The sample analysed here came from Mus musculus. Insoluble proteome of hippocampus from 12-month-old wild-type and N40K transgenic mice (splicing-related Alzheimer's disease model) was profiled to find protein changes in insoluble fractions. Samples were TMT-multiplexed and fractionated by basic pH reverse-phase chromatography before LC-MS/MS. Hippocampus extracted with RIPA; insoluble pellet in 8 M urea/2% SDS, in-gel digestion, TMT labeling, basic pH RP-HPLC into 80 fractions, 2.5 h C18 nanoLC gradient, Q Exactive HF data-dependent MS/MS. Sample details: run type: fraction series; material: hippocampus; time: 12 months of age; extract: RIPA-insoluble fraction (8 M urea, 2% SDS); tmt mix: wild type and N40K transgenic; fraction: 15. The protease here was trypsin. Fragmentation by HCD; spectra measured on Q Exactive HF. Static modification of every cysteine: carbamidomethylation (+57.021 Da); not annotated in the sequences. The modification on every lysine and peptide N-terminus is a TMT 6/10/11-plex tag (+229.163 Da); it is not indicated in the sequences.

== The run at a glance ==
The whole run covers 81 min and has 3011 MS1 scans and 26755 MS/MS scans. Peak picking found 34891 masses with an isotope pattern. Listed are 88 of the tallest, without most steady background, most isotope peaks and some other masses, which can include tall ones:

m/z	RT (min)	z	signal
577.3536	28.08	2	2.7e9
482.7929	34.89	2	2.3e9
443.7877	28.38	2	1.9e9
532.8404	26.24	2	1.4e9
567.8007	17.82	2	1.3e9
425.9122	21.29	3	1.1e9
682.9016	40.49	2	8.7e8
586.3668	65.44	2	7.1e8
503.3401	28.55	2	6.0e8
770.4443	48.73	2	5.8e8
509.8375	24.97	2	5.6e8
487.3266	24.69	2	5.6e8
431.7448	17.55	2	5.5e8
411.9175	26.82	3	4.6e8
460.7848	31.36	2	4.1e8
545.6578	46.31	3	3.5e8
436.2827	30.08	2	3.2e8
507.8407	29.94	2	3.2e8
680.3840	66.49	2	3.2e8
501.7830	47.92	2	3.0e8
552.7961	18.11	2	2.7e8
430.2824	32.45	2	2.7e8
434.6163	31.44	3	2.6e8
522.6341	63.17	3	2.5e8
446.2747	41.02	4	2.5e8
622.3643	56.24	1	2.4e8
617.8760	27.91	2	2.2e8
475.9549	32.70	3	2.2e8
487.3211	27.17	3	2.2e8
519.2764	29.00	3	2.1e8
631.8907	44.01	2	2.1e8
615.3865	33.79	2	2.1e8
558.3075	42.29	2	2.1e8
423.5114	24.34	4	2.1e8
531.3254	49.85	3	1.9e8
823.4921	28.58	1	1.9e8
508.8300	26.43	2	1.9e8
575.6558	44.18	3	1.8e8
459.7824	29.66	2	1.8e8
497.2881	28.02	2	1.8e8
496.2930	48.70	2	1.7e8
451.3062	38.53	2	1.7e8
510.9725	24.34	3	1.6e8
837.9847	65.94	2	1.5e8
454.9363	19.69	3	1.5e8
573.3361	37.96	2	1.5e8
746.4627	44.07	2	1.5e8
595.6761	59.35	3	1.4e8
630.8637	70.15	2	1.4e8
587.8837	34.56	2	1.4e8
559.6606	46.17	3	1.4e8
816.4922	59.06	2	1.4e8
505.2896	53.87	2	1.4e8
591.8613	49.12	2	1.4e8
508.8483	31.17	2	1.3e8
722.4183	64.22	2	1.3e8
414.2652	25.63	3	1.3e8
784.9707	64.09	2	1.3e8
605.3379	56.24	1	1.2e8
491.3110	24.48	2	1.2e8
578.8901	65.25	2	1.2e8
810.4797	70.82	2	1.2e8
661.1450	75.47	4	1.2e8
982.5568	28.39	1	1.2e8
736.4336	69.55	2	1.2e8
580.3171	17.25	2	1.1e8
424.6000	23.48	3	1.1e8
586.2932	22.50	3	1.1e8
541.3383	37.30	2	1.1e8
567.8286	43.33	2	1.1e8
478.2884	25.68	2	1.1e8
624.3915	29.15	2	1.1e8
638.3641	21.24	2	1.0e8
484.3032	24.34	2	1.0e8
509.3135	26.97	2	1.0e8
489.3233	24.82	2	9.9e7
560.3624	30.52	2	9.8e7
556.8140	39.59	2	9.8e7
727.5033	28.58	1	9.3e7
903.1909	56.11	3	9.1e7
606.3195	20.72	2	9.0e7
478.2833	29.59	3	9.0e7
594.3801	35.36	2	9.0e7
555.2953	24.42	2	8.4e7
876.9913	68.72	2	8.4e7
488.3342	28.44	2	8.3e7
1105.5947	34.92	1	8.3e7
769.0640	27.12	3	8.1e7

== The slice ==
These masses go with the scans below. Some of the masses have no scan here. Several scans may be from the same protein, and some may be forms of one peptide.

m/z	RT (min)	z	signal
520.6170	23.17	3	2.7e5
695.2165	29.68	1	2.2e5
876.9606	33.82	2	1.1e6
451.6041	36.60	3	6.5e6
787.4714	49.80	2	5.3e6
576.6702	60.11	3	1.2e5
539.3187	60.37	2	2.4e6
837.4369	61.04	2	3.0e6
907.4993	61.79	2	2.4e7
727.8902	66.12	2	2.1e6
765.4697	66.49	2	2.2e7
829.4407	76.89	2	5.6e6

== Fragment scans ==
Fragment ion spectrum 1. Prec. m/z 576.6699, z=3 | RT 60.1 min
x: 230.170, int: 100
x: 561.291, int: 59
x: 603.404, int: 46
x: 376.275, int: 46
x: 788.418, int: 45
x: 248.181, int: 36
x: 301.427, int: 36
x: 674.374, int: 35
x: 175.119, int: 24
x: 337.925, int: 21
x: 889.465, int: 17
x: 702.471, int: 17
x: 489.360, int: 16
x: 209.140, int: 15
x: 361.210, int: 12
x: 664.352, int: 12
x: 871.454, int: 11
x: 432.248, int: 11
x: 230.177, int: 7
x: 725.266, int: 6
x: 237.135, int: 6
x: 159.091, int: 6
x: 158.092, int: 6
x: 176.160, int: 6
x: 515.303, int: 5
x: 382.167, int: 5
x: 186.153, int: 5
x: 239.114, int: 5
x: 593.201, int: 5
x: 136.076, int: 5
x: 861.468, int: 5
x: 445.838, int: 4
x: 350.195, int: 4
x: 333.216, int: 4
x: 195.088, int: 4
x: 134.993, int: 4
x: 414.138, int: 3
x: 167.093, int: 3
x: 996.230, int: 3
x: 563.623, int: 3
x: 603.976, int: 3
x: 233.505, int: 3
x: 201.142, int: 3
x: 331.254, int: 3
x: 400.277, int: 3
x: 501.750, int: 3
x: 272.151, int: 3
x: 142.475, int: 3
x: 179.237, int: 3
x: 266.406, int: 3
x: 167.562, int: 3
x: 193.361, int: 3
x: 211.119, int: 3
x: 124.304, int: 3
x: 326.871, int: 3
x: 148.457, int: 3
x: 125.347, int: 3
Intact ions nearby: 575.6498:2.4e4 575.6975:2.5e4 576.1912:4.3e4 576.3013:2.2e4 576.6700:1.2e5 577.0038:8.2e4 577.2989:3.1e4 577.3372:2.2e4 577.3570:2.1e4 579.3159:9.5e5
Fragment ions: y1 = 376.28; y2 = 489.36; y3 = 603.40; y4 = 702.47; b1 = 361.21; b2 = 432.25; b3 = 561.29; b4 = 674.37; b5 = 788.42; b6 = 889.47; b6-H2O = 871.45; a1 = 333.22; a6 = 861.47; int(HV-CO) = 209.14; int(TH-CO) = 211.12; int(HV) = 237.14; int(TH) = 239.11; intact tag = 230.17
Suggested sequence: MAELNTHVNIK
Reliability: firm, 99%

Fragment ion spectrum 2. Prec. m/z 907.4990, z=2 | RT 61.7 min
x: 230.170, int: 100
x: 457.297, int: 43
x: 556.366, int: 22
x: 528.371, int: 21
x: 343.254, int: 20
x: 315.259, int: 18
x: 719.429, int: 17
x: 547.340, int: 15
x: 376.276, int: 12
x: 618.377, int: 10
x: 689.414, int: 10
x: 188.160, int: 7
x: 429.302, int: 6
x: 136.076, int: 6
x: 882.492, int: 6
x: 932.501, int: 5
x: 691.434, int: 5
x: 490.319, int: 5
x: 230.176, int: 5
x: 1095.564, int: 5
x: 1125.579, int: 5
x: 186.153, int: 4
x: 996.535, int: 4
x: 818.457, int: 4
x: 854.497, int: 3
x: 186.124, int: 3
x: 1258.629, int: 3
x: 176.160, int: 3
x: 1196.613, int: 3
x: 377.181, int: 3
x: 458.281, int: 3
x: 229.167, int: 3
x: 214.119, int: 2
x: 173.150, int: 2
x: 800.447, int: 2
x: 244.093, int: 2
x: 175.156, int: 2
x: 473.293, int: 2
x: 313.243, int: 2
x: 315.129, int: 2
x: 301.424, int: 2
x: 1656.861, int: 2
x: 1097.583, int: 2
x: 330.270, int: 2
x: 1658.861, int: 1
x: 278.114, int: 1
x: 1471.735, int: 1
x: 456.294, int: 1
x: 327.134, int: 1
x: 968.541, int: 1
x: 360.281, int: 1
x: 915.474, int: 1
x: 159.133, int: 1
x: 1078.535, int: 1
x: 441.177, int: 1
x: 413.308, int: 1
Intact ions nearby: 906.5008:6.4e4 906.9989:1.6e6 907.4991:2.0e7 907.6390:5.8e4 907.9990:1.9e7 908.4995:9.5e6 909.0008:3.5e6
Fragment ions: y1 = 376.28; y2 = 490.32; y3 = 547.34; y4 = 618.38; y5 = 689.41; y6 = 818.46; y7 = 932.50; y8 = 1095.56; y9 = 1258.63; y11 = 1471.74; b1 = 343.25; b2 = 457.30; b3 = 556.37; b4 = 719.43; b5 = 882.49; b6 = 996.54; b7 = 1125.58; b8 = 1196.61; y2-NH3 = 473.29; y6-H2O = 800.45; y7-NH3 = 915.47; y8-NH3 = 1078.54; a1 = 315.26; a2 = 429.30; a3 = 528.37; a4 = 691.43; a5 = 854.50; a6 = 968.54; a7 = 1097.58; int(NV-CO) = 186.12; int(NV) = 214.12; int(NE) = 244.09; int(YN) = 278.11; int(NEA) = 315.13; int(YY) = 327.13; int(NVY) = 377.18; int(YYN) = 441.18; immonium Y = 136.08; intact tag = 230.17
Suggested sequence: INVYYNEAAGNK
Reliability: firm, 99%

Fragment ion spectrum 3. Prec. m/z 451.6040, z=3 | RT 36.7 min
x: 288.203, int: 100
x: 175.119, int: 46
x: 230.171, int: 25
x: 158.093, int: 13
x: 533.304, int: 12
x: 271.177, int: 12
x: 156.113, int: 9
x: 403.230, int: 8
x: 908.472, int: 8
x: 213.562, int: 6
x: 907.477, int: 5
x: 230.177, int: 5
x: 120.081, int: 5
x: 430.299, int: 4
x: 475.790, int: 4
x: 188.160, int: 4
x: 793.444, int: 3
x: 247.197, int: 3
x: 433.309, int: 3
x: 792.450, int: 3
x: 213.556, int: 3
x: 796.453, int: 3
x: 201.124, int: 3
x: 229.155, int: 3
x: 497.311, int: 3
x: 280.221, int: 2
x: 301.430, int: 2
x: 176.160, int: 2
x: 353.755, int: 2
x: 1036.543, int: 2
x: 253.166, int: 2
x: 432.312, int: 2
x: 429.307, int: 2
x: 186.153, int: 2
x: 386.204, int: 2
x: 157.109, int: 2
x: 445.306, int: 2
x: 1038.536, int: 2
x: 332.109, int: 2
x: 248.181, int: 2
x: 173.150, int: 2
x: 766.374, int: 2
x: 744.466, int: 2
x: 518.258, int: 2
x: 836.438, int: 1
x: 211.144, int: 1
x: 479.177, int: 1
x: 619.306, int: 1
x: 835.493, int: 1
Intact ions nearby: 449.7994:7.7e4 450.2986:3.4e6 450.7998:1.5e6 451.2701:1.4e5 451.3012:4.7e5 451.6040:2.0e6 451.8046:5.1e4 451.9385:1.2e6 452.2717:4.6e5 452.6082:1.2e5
Fragment ions: y1 = 175.12; y2 = 288.20; y3 = 403.23; y4 = 518.26; y5 = 619.31; y6 = 766.37; b4++ = 475.79; b5++ = 533.30; y1-H2O = 157.11; y1-NH3 = 158.09; y2-NH3 = 271.18; y3-NH3 = 386.20; int(TDD) = 332.11; int(FTDD) = 479.18; immonium F = 120.08; intact tag = 230.17
Suggested sequence: KFTDDLR
Reliability: firm, 99%

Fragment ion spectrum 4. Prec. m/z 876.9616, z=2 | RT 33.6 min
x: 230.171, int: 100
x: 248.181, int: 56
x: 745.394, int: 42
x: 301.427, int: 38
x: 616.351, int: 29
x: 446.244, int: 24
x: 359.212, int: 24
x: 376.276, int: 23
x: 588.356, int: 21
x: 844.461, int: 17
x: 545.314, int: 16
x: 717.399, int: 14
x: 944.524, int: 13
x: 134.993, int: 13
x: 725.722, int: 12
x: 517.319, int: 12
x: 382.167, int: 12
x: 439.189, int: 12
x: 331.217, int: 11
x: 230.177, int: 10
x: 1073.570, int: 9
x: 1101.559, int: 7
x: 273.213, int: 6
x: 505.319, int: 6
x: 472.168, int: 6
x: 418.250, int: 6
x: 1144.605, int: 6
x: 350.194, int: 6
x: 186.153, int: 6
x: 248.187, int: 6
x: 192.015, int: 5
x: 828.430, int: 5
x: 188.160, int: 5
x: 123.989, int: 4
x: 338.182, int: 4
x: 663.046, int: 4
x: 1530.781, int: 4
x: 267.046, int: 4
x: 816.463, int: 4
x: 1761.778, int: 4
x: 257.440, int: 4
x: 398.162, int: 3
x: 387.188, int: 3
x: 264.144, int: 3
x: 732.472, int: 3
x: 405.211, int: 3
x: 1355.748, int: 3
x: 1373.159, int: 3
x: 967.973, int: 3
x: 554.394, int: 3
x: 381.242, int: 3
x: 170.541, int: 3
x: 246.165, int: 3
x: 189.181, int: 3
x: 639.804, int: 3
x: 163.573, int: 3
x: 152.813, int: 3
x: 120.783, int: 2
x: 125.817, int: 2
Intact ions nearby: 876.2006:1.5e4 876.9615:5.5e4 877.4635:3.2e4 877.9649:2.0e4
Fragment ions: y1 = 376.28; y2 = 505.32; b1 = 359.21; b2 = 446.24; b3 = 545.31; b4 = 616.35; b5 = 745.39; b6 = 844.46; b8 = 1101.56; y6-CH4SO = 944.52; y8-CH4SO = 1144.61; a1 = 331.22; a2 = 418.25; a3 = 517.32; a4 = 588.36; a5 = 717.40; a6 = 816.46; a8 = 1073.57; int(SVAE) = 387.19; intact tag = 230.17
Suggested sequence: ESVAEVQEM(ox)EK
Reliability: firm, 99%

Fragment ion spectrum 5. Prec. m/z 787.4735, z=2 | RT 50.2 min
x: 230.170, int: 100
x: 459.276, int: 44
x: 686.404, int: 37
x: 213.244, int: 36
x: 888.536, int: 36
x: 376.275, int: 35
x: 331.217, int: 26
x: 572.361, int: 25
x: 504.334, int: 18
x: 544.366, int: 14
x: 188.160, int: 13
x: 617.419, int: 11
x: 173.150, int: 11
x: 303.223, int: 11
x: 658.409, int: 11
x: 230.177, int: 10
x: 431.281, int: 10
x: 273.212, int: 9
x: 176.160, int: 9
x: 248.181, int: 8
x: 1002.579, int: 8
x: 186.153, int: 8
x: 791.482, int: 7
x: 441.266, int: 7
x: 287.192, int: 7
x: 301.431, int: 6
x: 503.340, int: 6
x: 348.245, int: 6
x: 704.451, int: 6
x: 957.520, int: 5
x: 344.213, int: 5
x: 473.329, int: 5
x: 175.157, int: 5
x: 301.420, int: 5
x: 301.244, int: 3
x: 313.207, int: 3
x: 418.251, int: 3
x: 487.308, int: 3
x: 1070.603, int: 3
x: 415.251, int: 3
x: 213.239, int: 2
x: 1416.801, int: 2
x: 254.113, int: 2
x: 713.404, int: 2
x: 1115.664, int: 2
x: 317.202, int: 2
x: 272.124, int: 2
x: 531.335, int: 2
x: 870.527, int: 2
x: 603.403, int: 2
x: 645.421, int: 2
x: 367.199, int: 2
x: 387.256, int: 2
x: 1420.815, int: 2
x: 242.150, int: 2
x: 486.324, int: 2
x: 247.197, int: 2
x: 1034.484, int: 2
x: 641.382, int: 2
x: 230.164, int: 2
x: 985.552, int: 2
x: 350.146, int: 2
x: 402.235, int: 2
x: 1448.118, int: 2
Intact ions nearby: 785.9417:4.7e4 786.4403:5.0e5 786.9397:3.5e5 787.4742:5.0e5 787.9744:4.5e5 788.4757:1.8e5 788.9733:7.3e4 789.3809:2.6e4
Fragment ions: y1 = 376.28; y2 = 504.33; y3 = 617.42; y4 = 704.45; y5 = 791.48; y6 = 888.54; y7 = 1002.58; y8 = 1115.66; b1 = 331.22; b2 = 459.28; b3 = 572.36; b4 = 686.40; b7 = 957.52; b8 = 1070.60; y2-H2O = 486.32; y2-NH3 = 487.31; y6-H2O = 870.53; y7-NH3 = 985.55; b2-H2O = 441.27; a1 = 303.22; a2 = 431.28; a3 = 544.37; a4 = 658.41; int(QL) = 242.15; int(PSS-H2O) = 254.11; int(PSS) = 272.12; intact tag = 230.17
Suggested sequence: TQLNPSSLQK
Reliability: firm, 99%

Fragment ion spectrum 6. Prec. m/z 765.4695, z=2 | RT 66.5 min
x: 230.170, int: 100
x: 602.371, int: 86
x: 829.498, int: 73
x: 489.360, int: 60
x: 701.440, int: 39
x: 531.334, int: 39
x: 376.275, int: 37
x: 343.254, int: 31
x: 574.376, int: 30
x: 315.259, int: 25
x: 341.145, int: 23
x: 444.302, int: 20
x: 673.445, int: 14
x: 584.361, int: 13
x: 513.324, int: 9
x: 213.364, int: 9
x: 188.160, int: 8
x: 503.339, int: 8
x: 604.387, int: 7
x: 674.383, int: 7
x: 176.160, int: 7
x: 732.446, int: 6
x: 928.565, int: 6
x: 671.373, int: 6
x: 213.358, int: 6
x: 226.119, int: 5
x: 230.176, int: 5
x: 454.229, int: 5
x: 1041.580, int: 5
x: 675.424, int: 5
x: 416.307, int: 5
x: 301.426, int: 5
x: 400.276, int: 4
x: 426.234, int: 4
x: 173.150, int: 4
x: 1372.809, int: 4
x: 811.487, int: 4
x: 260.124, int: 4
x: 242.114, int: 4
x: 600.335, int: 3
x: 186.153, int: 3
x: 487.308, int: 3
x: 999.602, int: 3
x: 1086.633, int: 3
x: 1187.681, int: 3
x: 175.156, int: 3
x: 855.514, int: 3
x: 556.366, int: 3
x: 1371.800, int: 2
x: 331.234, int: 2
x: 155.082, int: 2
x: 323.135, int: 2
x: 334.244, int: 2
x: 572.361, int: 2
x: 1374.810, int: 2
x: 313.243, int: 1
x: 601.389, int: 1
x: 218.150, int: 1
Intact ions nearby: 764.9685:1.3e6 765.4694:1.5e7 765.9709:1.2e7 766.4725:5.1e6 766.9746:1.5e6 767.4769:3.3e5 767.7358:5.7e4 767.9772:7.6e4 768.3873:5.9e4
Fragment ions: y1 = 376.28; y2 = 489.36; y3 = 604.39; y4 = 675.42; y5 = 732.45; y6 = 829.50; y7 = 928.57; y8 = 999.60; y9 = 1086.63; y10 = 1187.68; b1 = 343.25; b2 = 444.30; b3 = 531.33; b4 = 602.37; b5 = 701.44; b7 = 855.51; b9 = 1041.58; y6-H2O = 811.49; b3-H2O = 513.32; b4-H2O = 584.36; a1 = 315.26; a2 = 416.31; a3 = 503.34; a4 = 574.38; a5 = 673.45; int(PG) = 155.08; int(PGA) = 226.12; int(TSA-H2O) = 242.11; int(TSA) = 260.12; int(PGAD) = 341.15; int(PGADI) = 454.23; intact tag = 230.17
Suggested sequence: LTSAVPGADIK
Reliability: firm, 99%

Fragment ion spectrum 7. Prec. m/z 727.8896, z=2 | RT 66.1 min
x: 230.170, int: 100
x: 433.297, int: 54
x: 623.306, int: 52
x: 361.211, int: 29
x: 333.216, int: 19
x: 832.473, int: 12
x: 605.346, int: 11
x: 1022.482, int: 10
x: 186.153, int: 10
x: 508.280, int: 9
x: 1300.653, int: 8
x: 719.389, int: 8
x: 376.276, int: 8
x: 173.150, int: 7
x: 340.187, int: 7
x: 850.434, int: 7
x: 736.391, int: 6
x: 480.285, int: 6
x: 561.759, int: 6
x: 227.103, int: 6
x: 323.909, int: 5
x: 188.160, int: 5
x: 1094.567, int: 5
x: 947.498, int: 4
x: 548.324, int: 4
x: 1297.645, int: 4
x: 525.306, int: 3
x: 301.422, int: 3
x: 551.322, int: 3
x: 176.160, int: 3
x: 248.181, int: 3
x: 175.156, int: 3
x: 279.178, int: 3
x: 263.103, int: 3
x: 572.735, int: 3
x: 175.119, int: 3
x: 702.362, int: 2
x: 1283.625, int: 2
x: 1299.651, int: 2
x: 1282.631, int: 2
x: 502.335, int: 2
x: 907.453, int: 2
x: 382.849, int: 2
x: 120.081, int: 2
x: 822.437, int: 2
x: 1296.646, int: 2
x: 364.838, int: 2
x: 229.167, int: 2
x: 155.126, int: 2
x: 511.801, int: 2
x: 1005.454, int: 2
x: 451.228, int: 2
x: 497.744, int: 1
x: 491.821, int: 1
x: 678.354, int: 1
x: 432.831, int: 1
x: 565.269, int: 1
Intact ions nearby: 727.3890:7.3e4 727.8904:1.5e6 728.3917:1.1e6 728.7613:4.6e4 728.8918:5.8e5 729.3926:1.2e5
Fragment ions: y1 = 376.28; y2 = 433.30; y3 = 548.32; y4 = 605.35; y5 = 719.39; y6 = 832.47; y7 = 947.50; y8 = 1094.57; b1 = 361.21; b2 = 508.28; b3 = 623.31; b4 = 736.39; b5 = 850.43; b6 = 907.45; b7 = 1022.48; y5-NH3 = 702.36; b7-NH3 = 1005.45; a1 = 333.22; a2 = 480.29; a5 = 822.44; int(FD) = 263.10; immonium F = 120.08; intact tag = 230.17
Suggested sequence: MFDLNGDGK
Reliability: firm, 99%

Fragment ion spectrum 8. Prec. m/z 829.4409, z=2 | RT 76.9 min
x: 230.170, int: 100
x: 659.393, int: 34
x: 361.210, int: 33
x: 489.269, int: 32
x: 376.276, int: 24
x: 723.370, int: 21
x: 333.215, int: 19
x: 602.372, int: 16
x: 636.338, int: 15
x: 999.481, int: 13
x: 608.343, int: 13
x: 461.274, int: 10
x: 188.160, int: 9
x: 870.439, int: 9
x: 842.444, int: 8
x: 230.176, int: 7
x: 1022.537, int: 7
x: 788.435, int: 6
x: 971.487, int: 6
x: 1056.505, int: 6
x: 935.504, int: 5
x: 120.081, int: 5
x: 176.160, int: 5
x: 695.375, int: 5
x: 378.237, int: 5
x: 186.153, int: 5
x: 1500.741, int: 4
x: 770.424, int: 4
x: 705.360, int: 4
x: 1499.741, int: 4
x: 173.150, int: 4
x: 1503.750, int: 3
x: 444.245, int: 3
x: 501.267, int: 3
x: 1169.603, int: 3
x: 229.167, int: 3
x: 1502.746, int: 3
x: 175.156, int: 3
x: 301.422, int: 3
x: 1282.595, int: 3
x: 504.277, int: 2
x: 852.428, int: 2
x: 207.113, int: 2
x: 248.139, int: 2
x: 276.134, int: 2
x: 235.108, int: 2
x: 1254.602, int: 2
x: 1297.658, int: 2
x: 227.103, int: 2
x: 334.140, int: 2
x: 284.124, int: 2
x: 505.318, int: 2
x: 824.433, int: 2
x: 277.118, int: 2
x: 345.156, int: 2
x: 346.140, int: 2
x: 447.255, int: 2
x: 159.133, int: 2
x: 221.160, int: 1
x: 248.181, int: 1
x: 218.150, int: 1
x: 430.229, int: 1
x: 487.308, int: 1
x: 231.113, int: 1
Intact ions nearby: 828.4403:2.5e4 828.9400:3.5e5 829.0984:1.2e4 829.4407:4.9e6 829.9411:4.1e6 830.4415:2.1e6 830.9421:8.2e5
Fragment ions: y1 = 376.28; y2 = 505.32; y3 = 602.37; y4 = 659.39; y5 = 788.44; y6 = 935.50; y7 = 1022.54; y8 = 1169.60; y9 = 1297.66; b1 = 361.21; b2 = 489.27; b3 = 636.34; b4 = 723.37; b5 = 870.44; b6 = 999.48; b7 = 1056.51; b9 = 1282.60; y2-H2O = 487.31; y5-H2O = 770.42; b4-H2O = 705.36; b5-H2O = 852.43; a1 = 333.22; a2 = 461.27; a3 = 608.34; a4 = 695.38; a5 = 842.44; a6 = 971.49; a9 = 1254.60; int(FS-CO) = 207.11; int(PE) = 227.10; int(FS) = 235.11; int(QF-CO) = 248.14; int(QF) = 276.13; int(FE) = 277.12; int(EGP) = 284.12; int(FEG) = 334.14; immonium F = 120.08; intact tag = 230.17
Suggested sequence: MQFSFEGPEK
Reliability: firm, 99%

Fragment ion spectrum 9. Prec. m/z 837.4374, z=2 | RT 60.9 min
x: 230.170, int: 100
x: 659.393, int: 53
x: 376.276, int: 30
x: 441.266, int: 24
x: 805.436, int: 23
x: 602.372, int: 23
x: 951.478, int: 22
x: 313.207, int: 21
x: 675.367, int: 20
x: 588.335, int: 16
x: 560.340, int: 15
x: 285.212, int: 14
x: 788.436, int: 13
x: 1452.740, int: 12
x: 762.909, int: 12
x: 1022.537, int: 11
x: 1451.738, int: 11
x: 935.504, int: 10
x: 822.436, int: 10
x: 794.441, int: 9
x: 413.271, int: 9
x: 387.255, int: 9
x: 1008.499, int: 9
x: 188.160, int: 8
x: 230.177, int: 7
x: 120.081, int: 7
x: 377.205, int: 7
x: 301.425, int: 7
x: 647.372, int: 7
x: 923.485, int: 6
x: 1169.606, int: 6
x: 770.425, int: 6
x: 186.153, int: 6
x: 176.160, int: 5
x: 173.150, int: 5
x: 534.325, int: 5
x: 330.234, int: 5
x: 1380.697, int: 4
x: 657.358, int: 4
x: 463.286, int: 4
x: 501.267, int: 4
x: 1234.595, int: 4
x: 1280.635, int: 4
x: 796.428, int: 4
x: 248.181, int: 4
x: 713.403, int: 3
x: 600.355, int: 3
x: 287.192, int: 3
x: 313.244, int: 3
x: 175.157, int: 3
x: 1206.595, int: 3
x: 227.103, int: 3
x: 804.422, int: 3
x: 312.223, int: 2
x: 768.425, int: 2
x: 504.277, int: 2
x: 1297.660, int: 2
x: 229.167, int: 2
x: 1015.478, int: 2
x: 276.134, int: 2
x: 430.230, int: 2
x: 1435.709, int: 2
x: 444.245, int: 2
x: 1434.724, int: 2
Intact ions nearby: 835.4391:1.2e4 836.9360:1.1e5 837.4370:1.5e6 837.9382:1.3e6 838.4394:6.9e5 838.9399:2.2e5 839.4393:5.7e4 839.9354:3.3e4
Relative to scan 8, the neutral mass is about 15.99 Da heavier. Shared peaks include scan 8's y1, y3, y4, y5, y6, y7, y8 and y9. Shifted by that mass: scan 8's b1 to 377.21, b6 to 1015.48.
Fragment ions: y1 = 376.28; y3 = 602.37; y4 = 659.39; y5 = 788.44; y6 = 935.50; y7 = 1022.54; y8 = 1169.61; y9 = 1297.66; b1 = 377.21; b6 = 1015.48; y5-H2O = 770.43; y9-NH3 = 1280.64; b2-CH4SO = 441.27; b3-CH4SO = 588.34; b4-CH4SO = 675.37; b5-CH4SO = 822.44; b6-CH4SO = 951.48; b7-CH4SO = 1008.50; b9-CH4SO = 1234.60; precursor-CH4SO++ = 805.44; immonium F = 120.08; intact tag = 230.17
Suggested sequence: M(ox)QFSFEGPEK
Reliability: firm, 99%

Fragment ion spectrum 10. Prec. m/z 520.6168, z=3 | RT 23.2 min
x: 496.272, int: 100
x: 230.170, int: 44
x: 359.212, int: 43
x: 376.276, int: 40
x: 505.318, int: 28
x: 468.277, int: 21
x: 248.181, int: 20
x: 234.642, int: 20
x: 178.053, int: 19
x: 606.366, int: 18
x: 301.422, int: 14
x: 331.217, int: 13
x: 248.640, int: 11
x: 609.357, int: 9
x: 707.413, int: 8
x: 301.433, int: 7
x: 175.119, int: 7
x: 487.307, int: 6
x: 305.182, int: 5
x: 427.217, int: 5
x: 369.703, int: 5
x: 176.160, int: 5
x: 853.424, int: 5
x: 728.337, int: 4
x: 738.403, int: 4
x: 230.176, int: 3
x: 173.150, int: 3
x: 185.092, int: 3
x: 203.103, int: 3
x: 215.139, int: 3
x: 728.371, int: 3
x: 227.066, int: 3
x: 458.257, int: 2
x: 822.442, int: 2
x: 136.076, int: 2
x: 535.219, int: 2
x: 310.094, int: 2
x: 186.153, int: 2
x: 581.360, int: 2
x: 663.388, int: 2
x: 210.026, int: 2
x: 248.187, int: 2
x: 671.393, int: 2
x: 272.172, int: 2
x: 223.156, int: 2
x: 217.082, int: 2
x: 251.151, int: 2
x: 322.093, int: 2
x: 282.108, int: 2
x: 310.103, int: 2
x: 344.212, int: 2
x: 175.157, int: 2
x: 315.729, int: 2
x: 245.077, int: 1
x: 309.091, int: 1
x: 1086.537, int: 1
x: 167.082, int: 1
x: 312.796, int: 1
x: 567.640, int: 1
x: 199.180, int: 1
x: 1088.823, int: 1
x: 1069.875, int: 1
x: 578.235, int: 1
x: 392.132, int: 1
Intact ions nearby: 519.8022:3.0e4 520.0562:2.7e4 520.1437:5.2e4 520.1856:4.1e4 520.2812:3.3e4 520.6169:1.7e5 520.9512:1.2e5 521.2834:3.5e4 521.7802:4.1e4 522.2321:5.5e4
Fragment ions: y1 = 376.28; y2 = 505.32; y3 = 606.37; y4 = 707.41; y5 = 822.44; b1 = 359.21; b2 = 496.27; b2++ = 248.64; b3 = 609.36; b3++ = 305.18; b4 = 738.40; b4++ = 369.70; b5 = 853.42; b5++ = 427.22; y2-H2O = 487.31; a1 = 331.22; a2 = 468.28; a3 = 581.36; int(TT-H2O) = 185.09; int(TT) = 203.10; int(DT) = 217.08; int(HL-CO) = 223.16; int(ED-H2O) = 227.07; int(ED) = 245.08; int(HL) = 251.15; intact tag = 230.17
Suggested sequence: EHLEDTTEK
Reliability: firm, 99%

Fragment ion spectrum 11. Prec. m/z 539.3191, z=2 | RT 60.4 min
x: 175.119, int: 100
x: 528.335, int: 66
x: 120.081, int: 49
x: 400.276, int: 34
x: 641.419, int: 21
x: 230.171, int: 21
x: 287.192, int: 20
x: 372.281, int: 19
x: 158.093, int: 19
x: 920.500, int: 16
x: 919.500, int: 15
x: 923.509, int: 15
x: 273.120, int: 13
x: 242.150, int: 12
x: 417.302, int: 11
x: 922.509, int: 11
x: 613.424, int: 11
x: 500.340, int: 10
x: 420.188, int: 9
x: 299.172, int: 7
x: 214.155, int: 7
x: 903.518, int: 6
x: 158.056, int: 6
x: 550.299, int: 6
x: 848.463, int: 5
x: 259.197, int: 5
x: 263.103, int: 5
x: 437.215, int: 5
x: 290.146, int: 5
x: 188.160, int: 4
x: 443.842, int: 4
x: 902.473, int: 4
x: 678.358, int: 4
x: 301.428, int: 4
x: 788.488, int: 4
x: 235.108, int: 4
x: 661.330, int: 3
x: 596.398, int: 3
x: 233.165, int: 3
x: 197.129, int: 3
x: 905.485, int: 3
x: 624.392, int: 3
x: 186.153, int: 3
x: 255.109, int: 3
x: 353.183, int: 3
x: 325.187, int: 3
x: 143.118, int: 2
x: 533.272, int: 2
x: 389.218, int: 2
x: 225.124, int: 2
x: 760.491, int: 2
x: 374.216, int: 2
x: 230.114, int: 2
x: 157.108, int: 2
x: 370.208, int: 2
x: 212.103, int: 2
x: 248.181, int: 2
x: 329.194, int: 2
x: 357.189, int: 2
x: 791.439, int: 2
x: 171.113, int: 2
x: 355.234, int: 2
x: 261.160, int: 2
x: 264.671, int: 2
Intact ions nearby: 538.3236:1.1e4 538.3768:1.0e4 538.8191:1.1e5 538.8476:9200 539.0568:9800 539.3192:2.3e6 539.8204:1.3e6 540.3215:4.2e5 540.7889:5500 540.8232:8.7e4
Fragment ions: y1 = 175.12; y2 = 290.15; y3 = 437.22; y4 = 550.30; y5 = 678.36; y6 = 791.44; b1 = 287.19; b2 = 400.28; b3 = 528.34; b4 = 641.42; b5 = 788.49; b6 = 903.52; y1-H2O = 157.11; y1-NH3 = 158.09; y2-NH3 = 273.12; y3-NH3 = 420.19; y4-NH3 = 533.27; y5-NH3 = 661.33; b4-NH3 = 624.39; a1 = 259.20; a2 = 372.28; a3 = 500.34; a4 = 613.42; a5 = 760.49; int(IQ-CO) = 214.16; int(LF-CO) = 233.17; int(FD-CO) = 235.11; int(IQ) = 242.15; int(LF) = 261.16; int(FD) = 263.10; int(IQL) = 355.23; int(QLF) = 389.22; immonium F = 120.08; intact tag = 230.17
Suggested sequence: GIQLFDR
Reliability: firm, 99%

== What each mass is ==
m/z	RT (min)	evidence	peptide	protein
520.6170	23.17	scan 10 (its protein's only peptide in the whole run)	EHLEDTTEK	Haus7 (rests on one peptide)
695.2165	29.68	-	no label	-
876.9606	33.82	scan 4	ESVAEVQEM(ox)EK	Iqsec1
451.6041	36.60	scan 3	KFTDDLR	Iqsec1
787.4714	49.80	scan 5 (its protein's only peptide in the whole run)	TQLNPSSLQK	Mark4 (rests on one peptide)
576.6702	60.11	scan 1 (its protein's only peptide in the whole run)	MAELNTHVNIK	Spats2l (rests on one peptide)
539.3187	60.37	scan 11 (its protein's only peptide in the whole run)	GIQLFDR	Slc4a10 (or a close relative) (rests on one peptide)
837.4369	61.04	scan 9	M(ox)QFSFEGPEK	Iqsec1
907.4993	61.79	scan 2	INVYYNEAAGNK	Tubb2a
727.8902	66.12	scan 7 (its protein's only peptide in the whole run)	MFDLNGDGK	Calb2 (rests on one peptide)
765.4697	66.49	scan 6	LTSAVPGADIK	Iqsec1
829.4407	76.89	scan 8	MQFSFEGPEK	Iqsec1

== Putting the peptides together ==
- Scans 3, 4, 6, 8 and 9: 4 peptides of IQ motif and SEC7 domain-containing protein 1 (Iqsec1, Q8R0S2). These scans cover residues 176-185, 825-835 and 850-867 of its 961 residues.